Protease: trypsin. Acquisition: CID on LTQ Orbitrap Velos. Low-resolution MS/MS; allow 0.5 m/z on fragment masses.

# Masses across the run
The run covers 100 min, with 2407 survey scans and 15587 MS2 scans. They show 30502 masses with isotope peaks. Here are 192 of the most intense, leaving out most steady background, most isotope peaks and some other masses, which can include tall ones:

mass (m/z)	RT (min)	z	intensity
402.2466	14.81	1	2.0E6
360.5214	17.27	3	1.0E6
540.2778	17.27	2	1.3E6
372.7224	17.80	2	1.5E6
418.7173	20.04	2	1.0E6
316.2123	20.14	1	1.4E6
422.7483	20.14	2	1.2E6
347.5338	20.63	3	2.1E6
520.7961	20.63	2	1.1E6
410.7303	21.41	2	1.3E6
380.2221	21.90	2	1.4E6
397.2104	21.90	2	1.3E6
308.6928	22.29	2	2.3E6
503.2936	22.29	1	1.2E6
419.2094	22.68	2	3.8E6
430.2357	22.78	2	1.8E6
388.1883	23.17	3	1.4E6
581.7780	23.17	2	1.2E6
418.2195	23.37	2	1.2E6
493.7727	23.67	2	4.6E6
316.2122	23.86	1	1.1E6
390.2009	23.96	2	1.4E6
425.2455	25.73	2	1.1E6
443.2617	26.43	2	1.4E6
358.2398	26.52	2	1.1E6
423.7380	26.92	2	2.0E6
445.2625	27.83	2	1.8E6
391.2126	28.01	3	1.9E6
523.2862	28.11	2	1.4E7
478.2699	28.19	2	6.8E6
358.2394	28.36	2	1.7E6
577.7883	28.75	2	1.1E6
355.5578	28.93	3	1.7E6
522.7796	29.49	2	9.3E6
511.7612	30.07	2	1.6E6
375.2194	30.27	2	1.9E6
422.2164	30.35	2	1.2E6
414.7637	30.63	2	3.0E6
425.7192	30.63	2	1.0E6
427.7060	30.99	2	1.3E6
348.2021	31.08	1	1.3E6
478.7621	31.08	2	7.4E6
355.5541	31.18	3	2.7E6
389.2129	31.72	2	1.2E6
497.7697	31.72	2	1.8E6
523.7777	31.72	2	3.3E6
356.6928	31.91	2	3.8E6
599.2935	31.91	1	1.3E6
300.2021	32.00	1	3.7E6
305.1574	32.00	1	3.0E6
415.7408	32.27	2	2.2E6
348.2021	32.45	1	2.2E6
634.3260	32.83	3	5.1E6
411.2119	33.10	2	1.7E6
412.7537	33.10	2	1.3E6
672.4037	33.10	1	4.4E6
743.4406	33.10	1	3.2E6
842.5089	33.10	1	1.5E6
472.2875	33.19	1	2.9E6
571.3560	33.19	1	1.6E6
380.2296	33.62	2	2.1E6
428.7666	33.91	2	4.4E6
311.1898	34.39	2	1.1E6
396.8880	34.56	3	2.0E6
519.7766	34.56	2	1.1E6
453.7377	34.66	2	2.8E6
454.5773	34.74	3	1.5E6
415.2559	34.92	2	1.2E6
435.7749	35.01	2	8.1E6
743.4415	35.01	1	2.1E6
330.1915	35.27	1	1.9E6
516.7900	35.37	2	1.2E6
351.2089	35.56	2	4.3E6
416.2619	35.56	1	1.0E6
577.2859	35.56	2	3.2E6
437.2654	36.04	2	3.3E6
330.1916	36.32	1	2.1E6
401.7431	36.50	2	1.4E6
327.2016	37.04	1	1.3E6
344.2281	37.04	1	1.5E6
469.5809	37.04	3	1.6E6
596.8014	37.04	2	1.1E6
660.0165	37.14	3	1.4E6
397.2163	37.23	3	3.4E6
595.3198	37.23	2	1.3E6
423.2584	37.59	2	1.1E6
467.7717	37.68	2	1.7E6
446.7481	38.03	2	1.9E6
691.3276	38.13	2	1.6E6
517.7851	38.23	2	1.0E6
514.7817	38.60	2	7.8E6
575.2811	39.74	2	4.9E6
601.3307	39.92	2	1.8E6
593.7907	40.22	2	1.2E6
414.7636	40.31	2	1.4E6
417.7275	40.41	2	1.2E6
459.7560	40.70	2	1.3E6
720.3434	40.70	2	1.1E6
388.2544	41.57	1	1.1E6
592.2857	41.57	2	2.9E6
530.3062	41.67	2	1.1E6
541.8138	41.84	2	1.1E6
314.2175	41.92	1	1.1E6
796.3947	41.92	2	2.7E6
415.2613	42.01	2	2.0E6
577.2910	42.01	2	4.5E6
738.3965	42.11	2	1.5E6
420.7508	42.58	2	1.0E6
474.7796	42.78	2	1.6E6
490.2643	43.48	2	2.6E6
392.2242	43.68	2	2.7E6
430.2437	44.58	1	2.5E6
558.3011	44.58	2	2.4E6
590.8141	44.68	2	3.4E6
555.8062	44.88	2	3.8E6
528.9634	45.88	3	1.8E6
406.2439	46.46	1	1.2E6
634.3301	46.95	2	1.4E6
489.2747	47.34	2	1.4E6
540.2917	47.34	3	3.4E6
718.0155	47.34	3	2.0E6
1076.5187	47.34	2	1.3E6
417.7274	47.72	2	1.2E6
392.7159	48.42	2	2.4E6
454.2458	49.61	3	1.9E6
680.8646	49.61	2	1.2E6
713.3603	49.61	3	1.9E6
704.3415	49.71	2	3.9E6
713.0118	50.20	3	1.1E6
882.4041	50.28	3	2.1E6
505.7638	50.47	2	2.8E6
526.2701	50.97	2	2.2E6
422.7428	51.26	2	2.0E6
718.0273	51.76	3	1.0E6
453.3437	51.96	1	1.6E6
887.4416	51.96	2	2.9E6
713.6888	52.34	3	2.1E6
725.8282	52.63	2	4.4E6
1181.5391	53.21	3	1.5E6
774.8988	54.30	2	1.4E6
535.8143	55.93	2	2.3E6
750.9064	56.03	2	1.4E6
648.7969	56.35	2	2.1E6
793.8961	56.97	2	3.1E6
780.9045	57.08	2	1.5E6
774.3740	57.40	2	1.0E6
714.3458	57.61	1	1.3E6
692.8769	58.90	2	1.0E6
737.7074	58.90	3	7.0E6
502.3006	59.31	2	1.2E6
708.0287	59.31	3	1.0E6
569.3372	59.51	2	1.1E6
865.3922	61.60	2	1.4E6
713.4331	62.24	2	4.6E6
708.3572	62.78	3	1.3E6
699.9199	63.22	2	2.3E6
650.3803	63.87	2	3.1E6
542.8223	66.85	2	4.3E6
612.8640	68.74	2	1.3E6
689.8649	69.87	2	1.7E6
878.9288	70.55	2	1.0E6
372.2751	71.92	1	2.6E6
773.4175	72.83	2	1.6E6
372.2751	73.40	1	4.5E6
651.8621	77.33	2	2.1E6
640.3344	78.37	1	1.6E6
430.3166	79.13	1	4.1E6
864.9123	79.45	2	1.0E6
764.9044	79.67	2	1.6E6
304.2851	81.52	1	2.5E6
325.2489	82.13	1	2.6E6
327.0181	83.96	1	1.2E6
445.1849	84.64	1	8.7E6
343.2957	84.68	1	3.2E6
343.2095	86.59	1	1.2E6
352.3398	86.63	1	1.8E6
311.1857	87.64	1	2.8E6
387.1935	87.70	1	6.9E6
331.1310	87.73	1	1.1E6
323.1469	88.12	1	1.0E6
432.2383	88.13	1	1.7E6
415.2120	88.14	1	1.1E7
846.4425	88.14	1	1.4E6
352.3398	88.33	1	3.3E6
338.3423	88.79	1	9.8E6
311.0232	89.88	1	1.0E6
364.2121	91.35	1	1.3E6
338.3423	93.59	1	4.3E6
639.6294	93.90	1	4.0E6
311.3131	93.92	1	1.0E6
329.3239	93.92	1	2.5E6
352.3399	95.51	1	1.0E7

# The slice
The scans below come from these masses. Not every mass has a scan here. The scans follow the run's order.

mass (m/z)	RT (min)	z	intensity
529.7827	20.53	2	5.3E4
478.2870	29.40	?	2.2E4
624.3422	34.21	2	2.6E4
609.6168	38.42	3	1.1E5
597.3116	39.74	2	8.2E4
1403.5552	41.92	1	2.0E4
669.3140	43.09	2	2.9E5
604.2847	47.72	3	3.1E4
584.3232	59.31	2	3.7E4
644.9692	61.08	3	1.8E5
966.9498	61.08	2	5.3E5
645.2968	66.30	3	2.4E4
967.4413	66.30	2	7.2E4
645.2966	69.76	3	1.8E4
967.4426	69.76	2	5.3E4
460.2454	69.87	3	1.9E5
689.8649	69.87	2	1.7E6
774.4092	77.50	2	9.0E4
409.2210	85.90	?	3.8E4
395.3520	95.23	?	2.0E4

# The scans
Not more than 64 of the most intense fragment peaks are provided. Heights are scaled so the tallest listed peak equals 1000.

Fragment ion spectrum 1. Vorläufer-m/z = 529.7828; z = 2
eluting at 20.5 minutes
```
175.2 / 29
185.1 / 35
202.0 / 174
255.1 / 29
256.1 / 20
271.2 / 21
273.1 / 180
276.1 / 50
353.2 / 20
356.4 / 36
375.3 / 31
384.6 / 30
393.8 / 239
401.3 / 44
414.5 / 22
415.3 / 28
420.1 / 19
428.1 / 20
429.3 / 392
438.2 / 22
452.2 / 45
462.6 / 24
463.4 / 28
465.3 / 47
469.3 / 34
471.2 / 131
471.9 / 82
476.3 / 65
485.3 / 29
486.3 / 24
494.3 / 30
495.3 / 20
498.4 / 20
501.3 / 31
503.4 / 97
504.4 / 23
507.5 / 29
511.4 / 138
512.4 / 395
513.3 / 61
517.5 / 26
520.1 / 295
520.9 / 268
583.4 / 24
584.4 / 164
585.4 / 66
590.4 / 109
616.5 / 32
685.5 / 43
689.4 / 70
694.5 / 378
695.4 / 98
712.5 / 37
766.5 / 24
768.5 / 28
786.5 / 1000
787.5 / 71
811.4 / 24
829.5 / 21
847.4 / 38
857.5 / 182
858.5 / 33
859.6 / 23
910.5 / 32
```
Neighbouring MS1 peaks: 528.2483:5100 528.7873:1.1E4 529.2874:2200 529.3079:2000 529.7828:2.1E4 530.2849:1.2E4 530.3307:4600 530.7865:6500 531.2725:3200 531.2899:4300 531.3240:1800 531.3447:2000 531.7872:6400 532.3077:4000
Matches:
#1 SNAPVNTVTR, probability 99%
Labelled peaks: y7 786.5; y8^2 429.3; y7^2 393.8; y8 857.5; b3 273.1; b2 202.0; y5 590.4; y7 13C 787.5; y6 689.4; y4 476.3; y2 276.1; b5-NH3 452.2; b2-NH3 185.1; b5 469.3; y8 13C 858.5; y3 375.3; b3-H2O 255.1; y1 175.2; y7-H2O 768.5; b6 583.4; b8-NH3 766.5; b4-NH3 353.2; b3-NH3 256.1

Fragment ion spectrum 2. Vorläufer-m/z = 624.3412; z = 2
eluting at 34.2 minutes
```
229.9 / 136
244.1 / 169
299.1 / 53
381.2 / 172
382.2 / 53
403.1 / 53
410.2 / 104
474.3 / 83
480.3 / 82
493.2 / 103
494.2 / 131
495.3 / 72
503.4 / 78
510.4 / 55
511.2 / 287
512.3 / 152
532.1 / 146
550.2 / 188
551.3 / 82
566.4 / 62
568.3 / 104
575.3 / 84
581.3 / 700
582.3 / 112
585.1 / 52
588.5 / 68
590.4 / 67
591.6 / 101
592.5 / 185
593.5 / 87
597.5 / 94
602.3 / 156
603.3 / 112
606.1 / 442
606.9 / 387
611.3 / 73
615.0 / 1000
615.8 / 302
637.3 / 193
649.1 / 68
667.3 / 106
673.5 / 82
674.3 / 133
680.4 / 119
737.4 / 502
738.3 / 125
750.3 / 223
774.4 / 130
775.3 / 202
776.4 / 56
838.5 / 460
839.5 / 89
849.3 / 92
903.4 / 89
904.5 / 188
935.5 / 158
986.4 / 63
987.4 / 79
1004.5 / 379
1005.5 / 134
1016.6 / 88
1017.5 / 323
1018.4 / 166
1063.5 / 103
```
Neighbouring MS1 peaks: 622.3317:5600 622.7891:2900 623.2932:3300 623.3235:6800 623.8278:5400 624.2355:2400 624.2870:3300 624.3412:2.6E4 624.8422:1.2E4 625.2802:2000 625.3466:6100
Matches:
#1 [Gln->pyro-Glu]-QIGQTGVTVHPK, probability 99%
Labelled peaks: parent-H2O^2 615.0; y5 581.3; y7 737.4; y8 838.5; b10 1004.5; b5 511.2; b8-H2O 750.3; b6-H2O 550.2; y3 381.2; y2 244.1; b10 13C 1005.5; b5-NH3 494.2; y7 13C 738.3; y6 680.4; y5 13C 582.3; b7 667.3; b6 568.3; b4 410.2; b5-H2O 493.2; b9-H2O 849.3; y8 13C 839.5; y4 480.3; b6-H2O 13C 551.3; b10-NH3 987.4; b10-H2O 986.4

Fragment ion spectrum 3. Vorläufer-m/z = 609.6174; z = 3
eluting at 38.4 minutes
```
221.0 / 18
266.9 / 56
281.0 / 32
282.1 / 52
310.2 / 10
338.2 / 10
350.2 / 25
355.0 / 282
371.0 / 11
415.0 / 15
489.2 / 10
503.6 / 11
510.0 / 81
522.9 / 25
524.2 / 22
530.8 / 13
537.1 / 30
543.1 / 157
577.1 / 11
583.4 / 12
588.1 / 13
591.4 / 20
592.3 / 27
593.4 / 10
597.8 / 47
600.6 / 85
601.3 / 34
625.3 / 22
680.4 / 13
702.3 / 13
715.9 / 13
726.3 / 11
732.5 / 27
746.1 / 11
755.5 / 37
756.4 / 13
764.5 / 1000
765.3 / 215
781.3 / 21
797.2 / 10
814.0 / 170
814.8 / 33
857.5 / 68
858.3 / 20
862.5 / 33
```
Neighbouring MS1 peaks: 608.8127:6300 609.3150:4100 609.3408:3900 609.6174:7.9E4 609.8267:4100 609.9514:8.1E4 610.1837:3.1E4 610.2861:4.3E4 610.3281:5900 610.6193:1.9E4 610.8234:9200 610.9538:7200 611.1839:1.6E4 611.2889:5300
Matches:
#1 LSVPAM[Oxidation]HYDATTGEYR, probability 98%
Labelled peaks: y13^2 764.5; y14^2 814.0; y14^3 543.1; y13^3 510.0; y15^2 857.5; b3-H2O 282.1; y10-H2O^2 597.8; y4 524.2; y5 625.3

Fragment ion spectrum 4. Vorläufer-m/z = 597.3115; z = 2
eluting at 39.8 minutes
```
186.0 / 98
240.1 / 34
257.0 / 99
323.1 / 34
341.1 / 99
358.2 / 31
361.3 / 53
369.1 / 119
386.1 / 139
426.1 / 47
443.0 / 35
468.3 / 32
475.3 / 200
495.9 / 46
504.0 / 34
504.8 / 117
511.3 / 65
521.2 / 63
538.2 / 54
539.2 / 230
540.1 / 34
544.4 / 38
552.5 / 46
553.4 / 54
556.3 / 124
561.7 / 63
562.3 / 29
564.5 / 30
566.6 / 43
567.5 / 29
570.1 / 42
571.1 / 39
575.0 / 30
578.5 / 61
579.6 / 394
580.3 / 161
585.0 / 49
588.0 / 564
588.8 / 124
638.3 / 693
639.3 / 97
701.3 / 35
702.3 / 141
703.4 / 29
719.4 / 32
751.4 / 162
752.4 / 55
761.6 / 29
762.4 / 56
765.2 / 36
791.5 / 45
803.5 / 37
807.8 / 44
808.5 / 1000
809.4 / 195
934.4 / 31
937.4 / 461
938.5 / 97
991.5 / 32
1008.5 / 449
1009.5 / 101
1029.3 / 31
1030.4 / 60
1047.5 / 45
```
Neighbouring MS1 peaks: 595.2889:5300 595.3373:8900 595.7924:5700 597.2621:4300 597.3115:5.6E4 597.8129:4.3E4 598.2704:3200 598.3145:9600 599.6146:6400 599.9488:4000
Matches:
#1 ANAEGLYNTLK, probability 99%
Labelled peaks: y7 808.5; y5 638.3; parent-H2O^2 588.0; y8 937.4; y9 1008.5; b6-NH3 539.2; y4 475.3; y7 13C 809.4; y6 751.4; b7-NH3 702.3; b4 386.1; b6 556.3; b4-NH3 369.1; y9^2 504.8; y9 13C 1009.5; b3 257.0; b2 186.0; y5 13C 639.3; y8 13C 938.5; b10-NH3 1030.4; y6 13C 752.4; b6-H2O 538.2; y3 361.3; b5-NH3 426.1; b10 1047.5; y7-NH3 791.5; b5 443.0; b7-H2O 701.3; b3-NH3 240.1; b6-NH3 13C 540.1; y9-NH3 991.5; b7 719.4; b9 934.4; a4 358.2; b7-NH3 13C 703.4

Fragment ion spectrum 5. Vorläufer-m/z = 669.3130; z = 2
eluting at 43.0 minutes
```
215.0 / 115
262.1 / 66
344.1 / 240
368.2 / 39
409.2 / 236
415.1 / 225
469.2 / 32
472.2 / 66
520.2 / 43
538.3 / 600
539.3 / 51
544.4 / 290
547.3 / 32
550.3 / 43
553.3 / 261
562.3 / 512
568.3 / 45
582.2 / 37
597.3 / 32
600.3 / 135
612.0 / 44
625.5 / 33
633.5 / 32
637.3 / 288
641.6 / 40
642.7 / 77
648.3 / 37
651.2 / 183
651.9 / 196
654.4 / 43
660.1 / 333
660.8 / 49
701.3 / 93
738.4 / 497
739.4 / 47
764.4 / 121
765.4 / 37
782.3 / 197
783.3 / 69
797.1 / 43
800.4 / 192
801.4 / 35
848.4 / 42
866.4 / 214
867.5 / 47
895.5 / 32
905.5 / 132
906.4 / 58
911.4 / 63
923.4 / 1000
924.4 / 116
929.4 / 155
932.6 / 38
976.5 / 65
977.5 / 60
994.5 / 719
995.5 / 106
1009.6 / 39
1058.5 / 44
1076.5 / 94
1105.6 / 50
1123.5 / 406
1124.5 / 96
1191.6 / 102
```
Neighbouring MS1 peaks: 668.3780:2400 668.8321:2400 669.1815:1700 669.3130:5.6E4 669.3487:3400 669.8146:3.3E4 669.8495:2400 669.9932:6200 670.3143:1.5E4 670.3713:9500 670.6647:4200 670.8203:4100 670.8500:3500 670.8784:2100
Matches:
#1 DVEAGQTVEFDK, probability 99%
Labelled peaks: y8 923.4; y9 994.5; y4 538.3; y10^2 562.3; y6 738.4; y10 1123.5; parent-H2O^2 660.1; y5 637.3; y10-H2O^2 553.3; b3 344.1; y3 409.2; b4 415.1; y7 866.4; b8-H2O 782.3; b8 800.4; b9 929.4; b6 600.3; y8-H2O 905.5; y8 13C 924.4; b2 215.0; y9 13C 995.5; b11 1191.6; y10 13C 1124.5; b10 1076.5; b7 701.3; y2 262.1; b5 472.2; y9-H2O 976.5; b9-H2O 911.4; y4 13C 539.3; y10-H2O 1105.6; y7 13C 867.5; y6 13C 739.4; b10-H2O 1058.5; y4-H2O 520.2; y7-H2O 848.4; b6-H2O 582.2; b8 13C 801.4

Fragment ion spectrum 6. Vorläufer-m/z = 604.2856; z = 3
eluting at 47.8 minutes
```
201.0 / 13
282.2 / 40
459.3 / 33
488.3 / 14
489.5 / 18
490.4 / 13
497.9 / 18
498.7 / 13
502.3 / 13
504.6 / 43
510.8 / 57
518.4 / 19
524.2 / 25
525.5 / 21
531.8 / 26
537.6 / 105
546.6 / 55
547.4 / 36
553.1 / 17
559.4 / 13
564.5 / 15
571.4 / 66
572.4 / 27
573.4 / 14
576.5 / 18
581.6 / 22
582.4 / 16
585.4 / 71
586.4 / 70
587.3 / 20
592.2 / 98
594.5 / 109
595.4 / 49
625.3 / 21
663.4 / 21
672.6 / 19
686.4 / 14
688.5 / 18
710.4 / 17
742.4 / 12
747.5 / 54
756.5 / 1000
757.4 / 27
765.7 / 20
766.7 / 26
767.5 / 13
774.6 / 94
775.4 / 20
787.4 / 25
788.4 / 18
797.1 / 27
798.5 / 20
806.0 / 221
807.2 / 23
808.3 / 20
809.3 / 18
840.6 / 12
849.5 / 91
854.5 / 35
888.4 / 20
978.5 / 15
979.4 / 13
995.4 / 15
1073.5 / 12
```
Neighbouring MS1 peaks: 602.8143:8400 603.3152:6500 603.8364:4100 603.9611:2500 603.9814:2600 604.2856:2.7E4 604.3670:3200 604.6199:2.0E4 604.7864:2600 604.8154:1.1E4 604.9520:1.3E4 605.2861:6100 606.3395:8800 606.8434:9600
Relative to scan 3, the neutral mass is about 16.00 Da lighter. Recurring here: that scan's y4 and y5. Moved by the same mass, divided by the ion's charge: scan 3's y13^2 to 756.5, y14^2 to 806.0, y14^3 to 537.6, y15^2 to 849.5.
Matches:
#1 LSVPAMHYDATTGEYR, probability 90%
Labelled peaks: y13^2 756.5; y14^2 806.0; y14^3 537.6; y15^2 849.5; y13-H2O^2 747.5; b3-H2O 282.2; y4 524.2; y5 625.3

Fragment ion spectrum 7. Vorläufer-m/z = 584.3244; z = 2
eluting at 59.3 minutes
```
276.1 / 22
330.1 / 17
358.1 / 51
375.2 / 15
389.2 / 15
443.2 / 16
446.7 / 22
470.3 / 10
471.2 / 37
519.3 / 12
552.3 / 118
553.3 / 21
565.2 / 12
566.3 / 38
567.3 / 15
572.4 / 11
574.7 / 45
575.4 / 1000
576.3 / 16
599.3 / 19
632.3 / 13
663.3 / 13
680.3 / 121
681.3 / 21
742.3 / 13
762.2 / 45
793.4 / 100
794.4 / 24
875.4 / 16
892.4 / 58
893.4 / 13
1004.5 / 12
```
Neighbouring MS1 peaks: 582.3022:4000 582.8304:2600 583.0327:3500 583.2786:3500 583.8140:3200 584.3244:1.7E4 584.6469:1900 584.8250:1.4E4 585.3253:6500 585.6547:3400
Matches:
#1 QFVLQYLEK, probability 99%
Labelled peaks: parent-H2O^2 575.4; y5 680.3; y4 552.3; y6 793.4; b3-NH3 358.1; b6-NH3 762.2; b4-NH3 471.2; y6 13C 794.4; y7^2 446.7; y5 13C 681.3; y4 13C 553.3; y3 389.2

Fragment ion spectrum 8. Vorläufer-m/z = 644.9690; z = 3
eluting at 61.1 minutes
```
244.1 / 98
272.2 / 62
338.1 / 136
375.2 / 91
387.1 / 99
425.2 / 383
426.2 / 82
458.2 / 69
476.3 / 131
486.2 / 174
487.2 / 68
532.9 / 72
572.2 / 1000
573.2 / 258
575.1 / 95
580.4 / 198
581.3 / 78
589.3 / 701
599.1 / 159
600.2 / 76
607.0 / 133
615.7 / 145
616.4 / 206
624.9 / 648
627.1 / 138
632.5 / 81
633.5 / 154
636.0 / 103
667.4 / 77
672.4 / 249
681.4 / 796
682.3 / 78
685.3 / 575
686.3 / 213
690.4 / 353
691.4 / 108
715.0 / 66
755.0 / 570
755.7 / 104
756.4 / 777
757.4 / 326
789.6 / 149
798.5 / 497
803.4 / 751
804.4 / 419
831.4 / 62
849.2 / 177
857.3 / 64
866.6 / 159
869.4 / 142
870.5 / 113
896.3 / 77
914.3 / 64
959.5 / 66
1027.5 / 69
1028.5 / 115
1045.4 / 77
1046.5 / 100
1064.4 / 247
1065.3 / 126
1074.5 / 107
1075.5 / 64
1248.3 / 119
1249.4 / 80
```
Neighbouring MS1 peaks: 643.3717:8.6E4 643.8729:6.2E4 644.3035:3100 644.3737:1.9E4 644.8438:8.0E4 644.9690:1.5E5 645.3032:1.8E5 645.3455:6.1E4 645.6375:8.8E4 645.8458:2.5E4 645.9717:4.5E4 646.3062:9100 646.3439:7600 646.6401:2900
Matches:
#1 SNSDTGSAESQIALFSYR, probability 99%
Labelled peaks: y4 572.2; b14^2 681.4; y6 756.4; b12^2 589.3; b13^2 624.9; y5 685.3; b15^2 755.0; b16^2 798.5; y3 425.2; y6 13C 757.4; y4 13C 573.2; b14-H2O^2 672.4; b11 1064.4; b12-H2O^2 580.4; b9 849.2; y16^2 866.6; y7 869.4; y2 338.1; b11 13C 1065.3; b13 1248.3; b4-NH3 387.1; y3 13C 426.2; b13 13C 1249.4; y5-H2O 667.4; b11^2 532.9; y13^2 715.0; y17-H2O^2 914.3; y16-H2O^2 857.3; b9-H2O 831.4; b3-NH3 272.2

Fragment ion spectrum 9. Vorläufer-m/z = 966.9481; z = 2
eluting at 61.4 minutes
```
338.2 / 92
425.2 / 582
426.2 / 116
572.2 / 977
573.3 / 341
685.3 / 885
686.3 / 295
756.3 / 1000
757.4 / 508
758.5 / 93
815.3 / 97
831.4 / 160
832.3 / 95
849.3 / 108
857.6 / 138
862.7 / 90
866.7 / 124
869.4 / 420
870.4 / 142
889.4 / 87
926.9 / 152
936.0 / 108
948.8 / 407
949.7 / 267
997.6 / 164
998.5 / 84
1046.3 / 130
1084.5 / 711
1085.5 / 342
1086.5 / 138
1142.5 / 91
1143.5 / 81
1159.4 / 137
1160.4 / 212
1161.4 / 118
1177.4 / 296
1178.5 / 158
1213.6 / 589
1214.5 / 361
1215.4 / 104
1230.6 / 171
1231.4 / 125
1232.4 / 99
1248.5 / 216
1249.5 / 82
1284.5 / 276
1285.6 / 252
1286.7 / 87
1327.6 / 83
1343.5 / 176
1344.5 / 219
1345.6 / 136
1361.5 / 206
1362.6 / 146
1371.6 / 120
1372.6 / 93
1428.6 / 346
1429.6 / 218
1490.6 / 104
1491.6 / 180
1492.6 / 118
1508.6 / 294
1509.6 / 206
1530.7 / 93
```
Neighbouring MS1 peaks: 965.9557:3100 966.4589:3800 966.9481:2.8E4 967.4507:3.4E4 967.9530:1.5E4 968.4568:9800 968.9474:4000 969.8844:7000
The same neutral mass as scan 8, at another charge and at about the same time. Recurring here: scan 8's b9, b13, y2, y3, y4, y5, y6 and y7.
Matches:
#1 SNSDTGSAESQIALFSYR, probability 99%
Labelled peaks: y6 756.3; y4 572.2; y5 685.3; y9 1084.5; y10 1213.6; y3 425.2; y6 13C 757.4; y7 869.4; y10 13C 1214.5; y13 1428.6; y9 13C 1085.5; y4 13C 573.3; b12 1177.4; b15 1508.6; y11 1284.5; y11 13C 1285.6; b14-NH3 1344.5; y13 13C 1429.6; b13 1248.5; b12-NH3 1160.4; b15 13C 1509.6; b14 1361.5; b15-NH3 1491.6; b14-H2O 1343.5; y8 997.6; b12 13C 1178.5; b14 13C 1362.6; y7 13C 870.4; b12-H2O 1159.4; b14-NH3 13C 1345.6; b11-H2O 1046.3; y12 1371.6; b15-NH3 13C 1492.6; b12-NH3 13C 1161.4; y3 13C 426.2; b9 849.3; b15-H2O 1490.6; y12 13C 1372.6; y2 338.2; y8 13C 998.5; b13 13C 1249.5

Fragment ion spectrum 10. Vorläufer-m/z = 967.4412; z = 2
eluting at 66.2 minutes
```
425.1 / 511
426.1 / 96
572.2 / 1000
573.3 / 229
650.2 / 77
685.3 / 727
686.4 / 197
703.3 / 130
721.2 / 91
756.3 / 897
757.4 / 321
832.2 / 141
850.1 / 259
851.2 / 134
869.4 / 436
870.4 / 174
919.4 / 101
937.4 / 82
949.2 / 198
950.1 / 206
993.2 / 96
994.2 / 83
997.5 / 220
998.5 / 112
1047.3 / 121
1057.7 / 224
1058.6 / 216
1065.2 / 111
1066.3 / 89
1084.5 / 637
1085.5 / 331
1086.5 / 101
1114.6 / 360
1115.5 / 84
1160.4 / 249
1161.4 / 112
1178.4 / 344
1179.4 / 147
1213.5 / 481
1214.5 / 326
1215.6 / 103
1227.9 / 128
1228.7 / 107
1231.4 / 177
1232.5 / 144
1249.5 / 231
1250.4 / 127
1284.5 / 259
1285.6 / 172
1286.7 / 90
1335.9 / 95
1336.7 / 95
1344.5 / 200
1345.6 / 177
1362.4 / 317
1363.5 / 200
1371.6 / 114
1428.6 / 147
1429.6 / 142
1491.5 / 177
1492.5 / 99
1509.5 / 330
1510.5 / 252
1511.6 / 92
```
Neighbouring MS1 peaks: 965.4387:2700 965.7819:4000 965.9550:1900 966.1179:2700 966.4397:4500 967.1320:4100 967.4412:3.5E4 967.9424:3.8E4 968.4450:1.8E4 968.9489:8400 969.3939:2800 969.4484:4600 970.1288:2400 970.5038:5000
Relative to scan 8, this peptide measures about 0.98 Da heavier. The peaks in common include scan 8's y3, y4, y5, y6 and y7.
Matches:
#1 SN[Deamidated]SDTGSAESQIALFSYR, probability 90%
Labelled peaks: y4 572.2; y6 756.3; y5 685.3; y9 1084.5; y3 425.1; y10 1213.5; y7 869.4; b12 1178.4; y9 13C 1085.5; b15 1509.5; y10 13C 1214.5; y6 13C 757.4; b14 1362.4; b9 850.1; y11 1284.5; b15 13C 1510.5; b12-H2O 1160.4; b13 1249.5; y4 13C 573.3; y8 997.5; b14-H2O 1344.5; b14 13C 1363.5; b13-H2O 1231.4; b14-H2O 13C 1345.6; b15-H2O 1491.5; y7 13C 870.4; y11 13C 1285.6; y13 1428.6; b12 13C 1179.4; b13-H2O 13C 1232.5; y13 13C 1429.6; b9-H2O 832.2; b9 13C 851.2; b13 13C 1250.4; b11-H2O 1047.3; y12 1371.6; y8 13C 998.5; b11 1065.2; b15-H2O 13C 1492.5; y3 13C 426.1; b8 721.2; b11 13C 1066.3; b10 937.4; b7 650.2

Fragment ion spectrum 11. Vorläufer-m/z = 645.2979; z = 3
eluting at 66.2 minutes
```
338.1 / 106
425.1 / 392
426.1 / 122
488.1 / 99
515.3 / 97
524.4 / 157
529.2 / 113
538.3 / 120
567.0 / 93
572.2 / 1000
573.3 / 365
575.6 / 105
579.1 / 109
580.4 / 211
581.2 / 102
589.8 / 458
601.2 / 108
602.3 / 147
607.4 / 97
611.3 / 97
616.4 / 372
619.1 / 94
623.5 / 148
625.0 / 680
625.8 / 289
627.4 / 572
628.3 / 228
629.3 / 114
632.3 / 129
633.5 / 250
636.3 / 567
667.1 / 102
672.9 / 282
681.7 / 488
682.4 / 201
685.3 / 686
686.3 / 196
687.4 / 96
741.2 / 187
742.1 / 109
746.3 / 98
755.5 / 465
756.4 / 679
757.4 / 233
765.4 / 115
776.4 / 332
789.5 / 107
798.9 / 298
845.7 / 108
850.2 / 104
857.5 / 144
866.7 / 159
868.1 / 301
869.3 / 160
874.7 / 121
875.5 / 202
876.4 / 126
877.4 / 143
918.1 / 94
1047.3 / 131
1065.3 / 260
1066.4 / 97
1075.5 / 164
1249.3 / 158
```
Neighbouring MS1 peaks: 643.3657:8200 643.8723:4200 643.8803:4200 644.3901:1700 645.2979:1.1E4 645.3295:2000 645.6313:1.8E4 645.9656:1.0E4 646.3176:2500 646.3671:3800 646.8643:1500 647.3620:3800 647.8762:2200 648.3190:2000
The same neutral mass as scan 10, in a different charge state and at about the same time. Recurring here: scan 10's b9, b11, y3, y4, y5 and y6.
Matches:
#1 SN[Deamidated]SDTGSAESQIALFSYR, probability 95%
Labelled peaks: y4 572.2; y5 685.3; b13^2 625.0; y6 756.4; b14^2 681.7; b15^2 755.5; b12^2 589.8; y3 425.1; b13-H2O^2 616.4; y4 13C 573.3; b16^2 798.9; b14-H2O^2 672.9; b11 1065.3; y6 13C 757.4; y16^2 866.7; b11-H2O 1047.3; y3 13C 426.1; y14^2 765.4; y2 338.1; b9 850.2; b5-H2O 488.1; b15-H2O^2 746.3; y10^2 607.4; b11 13C 1066.4

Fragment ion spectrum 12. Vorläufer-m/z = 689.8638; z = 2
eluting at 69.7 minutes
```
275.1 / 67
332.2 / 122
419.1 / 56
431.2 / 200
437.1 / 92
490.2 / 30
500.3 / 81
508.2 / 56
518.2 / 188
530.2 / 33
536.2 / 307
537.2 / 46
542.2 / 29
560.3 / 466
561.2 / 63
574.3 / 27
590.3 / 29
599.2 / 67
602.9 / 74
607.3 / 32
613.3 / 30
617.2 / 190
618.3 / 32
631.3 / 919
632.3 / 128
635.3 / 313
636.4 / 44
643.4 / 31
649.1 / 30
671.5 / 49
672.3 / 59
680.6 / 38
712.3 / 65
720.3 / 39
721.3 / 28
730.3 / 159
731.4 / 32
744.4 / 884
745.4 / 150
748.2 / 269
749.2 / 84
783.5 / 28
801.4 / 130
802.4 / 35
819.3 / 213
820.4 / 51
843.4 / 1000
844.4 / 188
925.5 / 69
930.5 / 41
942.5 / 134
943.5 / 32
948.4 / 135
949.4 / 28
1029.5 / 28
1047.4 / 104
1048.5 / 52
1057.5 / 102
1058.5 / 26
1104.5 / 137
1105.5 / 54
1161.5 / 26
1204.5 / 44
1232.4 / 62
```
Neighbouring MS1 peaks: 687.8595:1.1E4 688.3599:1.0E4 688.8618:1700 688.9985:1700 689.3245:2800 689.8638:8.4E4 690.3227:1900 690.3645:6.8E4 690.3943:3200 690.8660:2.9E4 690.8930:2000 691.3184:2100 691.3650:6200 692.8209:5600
Matches:
#1 SSFDVVLAEVGGAK, probability 99%
Labelled peaks: y9 843.4; y7 631.3; y8 744.4; y6 560.3; b6 635.3; b5 536.2; b7 748.2; b8 819.3; y5 431.2; b6-H2O 617.2; y9 13C 844.4; b5-H2O 518.2; b7-H2O 730.3; y8 13C 745.4; b11 1104.5; b9 948.4; y10 942.5; b8-H2O 801.4; y7 13C 632.3; y4 332.2; b10 1047.4; y11 1057.5; b4 437.1; b7 13C 749.2; y12^2 602.9; y10-NH3 925.5; y3 275.1; y6 13C 561.2; b13 1232.4; a5 508.2; b4-H2O 419.1; b11 13C 1105.5; b10 13C 1048.5; b8 13C 820.4; b5 13C 537.2; b6 13C 636.4; b9-H2O 930.5; a7 720.3; b8-H2O 13C 802.4; b6-H2O 13C 618.3; a6 607.3; b7-H2O 13C 731.4; y10 13C 943.5; y7-H2O 613.3; y6-H2O 542.2; b9 13C 949.4; b10-H2O 1029.5; b12 1161.5; y11 13C 1058.5

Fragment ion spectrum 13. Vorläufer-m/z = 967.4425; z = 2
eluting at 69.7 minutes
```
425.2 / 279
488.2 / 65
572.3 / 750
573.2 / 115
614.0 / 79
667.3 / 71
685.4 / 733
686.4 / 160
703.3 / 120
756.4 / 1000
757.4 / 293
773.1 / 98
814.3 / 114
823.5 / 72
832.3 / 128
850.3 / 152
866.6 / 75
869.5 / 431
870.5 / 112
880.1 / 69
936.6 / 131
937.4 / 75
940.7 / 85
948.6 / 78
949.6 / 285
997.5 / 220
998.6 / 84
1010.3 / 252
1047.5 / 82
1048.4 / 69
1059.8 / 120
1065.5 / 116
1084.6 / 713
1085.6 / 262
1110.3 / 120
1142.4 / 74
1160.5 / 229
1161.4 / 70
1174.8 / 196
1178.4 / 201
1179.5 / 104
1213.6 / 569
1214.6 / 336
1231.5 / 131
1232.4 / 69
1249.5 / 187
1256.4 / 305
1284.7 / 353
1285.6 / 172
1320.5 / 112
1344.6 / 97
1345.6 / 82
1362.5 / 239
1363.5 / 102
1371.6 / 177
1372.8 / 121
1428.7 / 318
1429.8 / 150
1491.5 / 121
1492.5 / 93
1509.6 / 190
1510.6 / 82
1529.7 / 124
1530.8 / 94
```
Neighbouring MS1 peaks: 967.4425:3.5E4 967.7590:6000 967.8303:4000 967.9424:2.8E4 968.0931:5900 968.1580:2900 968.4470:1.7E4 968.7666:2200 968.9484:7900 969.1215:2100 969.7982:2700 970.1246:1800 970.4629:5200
The same neutral mass as scan 11, in a different charge state, but 3 min later. Recurring here: that scan's b9, b11, y3, y4, y5, y6 and y16^2.
Matches:
#1 SN[Deamidated]SDTGSAESQIALFSYR, probability 90%
Labelled peaks: y6 756.4; y4 572.3; y5 685.4; y9 1084.6; y10 1213.6; y7 869.5; y11 1284.7; y10 13C 1214.6; y13 1428.7; y6 13C 757.4; y3 425.2; y9 13C 1085.6; b14 1362.5; b12-H2O 1160.5; y8 997.5; b12 1178.4; b15 1509.6; b13 1249.5; y12 1371.6; y11 13C 1285.6; b9 850.3; y13 13C 1429.8; b13-H2O 1231.5; b9-H2O 832.3; y14 1529.7; y12 13C 1372.8; b8-H2O 703.3; b11 1065.5; y4 13C 573.2; y7 13C 870.5; b12 13C 1179.5; b14 13C 1363.5; b14-H2O 1344.6; y14 13C 1530.8; y8 13C 998.6; b14-H2O 13C 1345.6; b15 13C 1510.6; b10 937.4; y16^2 866.6; y5-H2O 667.3; b5-H2O 488.2

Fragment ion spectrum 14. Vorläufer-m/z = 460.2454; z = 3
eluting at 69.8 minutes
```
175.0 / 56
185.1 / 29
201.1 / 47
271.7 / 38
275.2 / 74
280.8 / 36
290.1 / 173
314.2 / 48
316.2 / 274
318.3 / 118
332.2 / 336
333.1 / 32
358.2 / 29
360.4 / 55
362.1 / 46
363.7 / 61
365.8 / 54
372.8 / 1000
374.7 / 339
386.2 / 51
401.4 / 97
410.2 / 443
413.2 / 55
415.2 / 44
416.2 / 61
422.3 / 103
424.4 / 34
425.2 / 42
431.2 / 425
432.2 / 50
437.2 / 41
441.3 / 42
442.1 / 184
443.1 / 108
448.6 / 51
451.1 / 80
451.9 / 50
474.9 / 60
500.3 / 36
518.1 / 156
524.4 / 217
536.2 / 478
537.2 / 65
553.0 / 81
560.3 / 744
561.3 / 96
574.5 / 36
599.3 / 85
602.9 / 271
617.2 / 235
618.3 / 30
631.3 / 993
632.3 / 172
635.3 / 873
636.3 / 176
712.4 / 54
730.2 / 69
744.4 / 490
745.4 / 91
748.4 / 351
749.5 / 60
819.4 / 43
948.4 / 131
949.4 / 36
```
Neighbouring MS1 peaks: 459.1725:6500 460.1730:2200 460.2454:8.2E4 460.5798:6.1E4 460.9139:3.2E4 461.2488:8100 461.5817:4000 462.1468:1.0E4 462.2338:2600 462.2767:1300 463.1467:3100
The same neutral mass as scan 12, in a different charge state and at about the same time. Shared peaks include that scan's b9, y3, y4, y5, y6, y7, y8 and y12^2.
Matches:
#1 SSFDVVLAEVGGAK, probability 99%
Labelled peaks: y8^2 372.8; y7 631.3; b6 635.3; y6 560.3; y8 744.4; b5 536.2; b8^2 410.2; y5 431.2; b7 748.4; b7^2 374.7; y4 332.2; y7^2 316.2; y12^2 602.9; b6-H2O or b13^2 617.2; b10^2 524.4; b6 13C 636.3; y7 13C 632.3; b9 948.4; b6^2 318.3; y9^2 422.3; b8-H2O^2 401.4; y6 13C 561.3; y8 13C 745.4; b11^2 553.0; y3 275.2; b5 13C 537.2; b9^2 474.9; b7 13C 749.5; y5 13C 432.2; y4-H2O 314.2; y2-NH3 201.1; b8 819.4; b4 437.2; b9 13C 949.4; y6^2 280.8

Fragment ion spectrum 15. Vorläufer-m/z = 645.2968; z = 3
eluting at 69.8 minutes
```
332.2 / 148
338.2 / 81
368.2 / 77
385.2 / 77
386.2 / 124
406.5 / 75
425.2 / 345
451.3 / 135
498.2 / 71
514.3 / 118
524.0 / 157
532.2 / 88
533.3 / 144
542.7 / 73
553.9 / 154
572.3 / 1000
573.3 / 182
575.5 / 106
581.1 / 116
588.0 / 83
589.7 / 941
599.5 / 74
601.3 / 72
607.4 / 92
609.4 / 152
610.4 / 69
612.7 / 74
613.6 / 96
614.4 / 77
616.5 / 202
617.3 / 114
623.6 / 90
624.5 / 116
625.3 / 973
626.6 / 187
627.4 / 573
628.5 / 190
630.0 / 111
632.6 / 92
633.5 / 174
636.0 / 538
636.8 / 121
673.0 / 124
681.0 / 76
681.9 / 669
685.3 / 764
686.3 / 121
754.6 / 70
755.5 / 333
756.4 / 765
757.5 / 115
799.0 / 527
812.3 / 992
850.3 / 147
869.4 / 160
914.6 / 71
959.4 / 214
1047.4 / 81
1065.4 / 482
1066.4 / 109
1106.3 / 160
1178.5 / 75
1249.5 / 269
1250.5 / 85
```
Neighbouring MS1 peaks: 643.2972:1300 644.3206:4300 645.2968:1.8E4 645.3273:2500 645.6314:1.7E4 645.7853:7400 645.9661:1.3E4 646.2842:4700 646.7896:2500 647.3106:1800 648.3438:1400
The same neutral mass as scan 10, in a different charge state, but 4 min later. The peaks in common include that scan's b11, b12, b13, y3, y4, y5, y6 and y7.
Matches:
#1 SN[Deamidated]SDTGSAESQIALFSYR, probability 90%
Labelled peaks: y4 572.3; b13^2 625.3; b12^2 589.7; y6 756.4; y5 685.3; b14^2 681.9; b16^2 799.0; b11 1065.4; y3 425.2; b15^2 755.5; b13 1249.5; y4 13C 573.3; y7 869.4; b9 850.3; b11^2 533.3; b14-H2O^2 673.0; y6 13C 757.5; b11 13C 1066.4; y10^2 607.4; b13 13C 1250.5; b11-H2O 1047.4; y2 338.2; b12 1178.5; y9^2 542.7

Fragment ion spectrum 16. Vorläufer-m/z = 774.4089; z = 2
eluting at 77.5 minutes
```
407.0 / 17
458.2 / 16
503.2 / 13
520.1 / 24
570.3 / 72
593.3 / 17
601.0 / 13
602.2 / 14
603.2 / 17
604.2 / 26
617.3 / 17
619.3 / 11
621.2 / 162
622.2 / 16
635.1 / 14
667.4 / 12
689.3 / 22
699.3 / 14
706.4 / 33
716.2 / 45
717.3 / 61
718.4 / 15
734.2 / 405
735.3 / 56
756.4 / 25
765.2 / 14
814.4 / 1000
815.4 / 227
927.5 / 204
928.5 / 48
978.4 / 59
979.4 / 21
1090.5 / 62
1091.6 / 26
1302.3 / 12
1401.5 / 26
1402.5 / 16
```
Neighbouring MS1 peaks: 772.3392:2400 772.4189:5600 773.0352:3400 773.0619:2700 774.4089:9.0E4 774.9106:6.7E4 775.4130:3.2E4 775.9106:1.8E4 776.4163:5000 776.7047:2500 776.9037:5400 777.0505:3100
Matches:
#1 DVDQYIPFPNLVK, probability 99%
Labelled peaks: y7 814.4; b6 734.2; y7 13C 815.4; y8 927.5; b5 621.2; y5 570.3; y9 1090.5; b8 978.4; b6 13C 735.3; y8 13C 928.5; b6-H2O 716.2; a6 706.4; b12 1401.5; y9 13C 1091.6; b5-NH3 604.2; b8 13C 979.4; b5 13C 622.2; b12 13C 1402.5

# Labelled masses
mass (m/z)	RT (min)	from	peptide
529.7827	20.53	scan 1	SNAPVNTVTR
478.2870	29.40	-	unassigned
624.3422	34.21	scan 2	[Gln->pyro-Glu]-QIGQTGVTVHPK
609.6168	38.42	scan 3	LSVPAM[Oxidation]HYDATTGEYR
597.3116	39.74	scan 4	ANAEGLYNTLK
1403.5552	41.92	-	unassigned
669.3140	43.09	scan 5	DVEAGQTVEFDK
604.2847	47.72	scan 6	LSVPAMHYDATTGEYR
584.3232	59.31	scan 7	QFVLQYLEK
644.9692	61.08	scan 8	SNSDTGSAESQIALFSYR
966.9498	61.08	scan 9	SNSDTGSAESQIALFSYR
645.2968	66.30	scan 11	SN[Deamidated]SDTGSAESQIALFSYR
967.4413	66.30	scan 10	SN[Deamidated]SDTGSAESQIALFSYR
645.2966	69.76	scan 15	SN[Deamidated]SDTGSAESQIALFSYR
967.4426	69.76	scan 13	SN[Deamidated]SDTGSAESQIALFSYR
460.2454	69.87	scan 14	SSFDVVLAEVGGAK
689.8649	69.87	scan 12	SSFDVVLAEVGGAK
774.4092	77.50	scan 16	DVDQYIPFPNLVK
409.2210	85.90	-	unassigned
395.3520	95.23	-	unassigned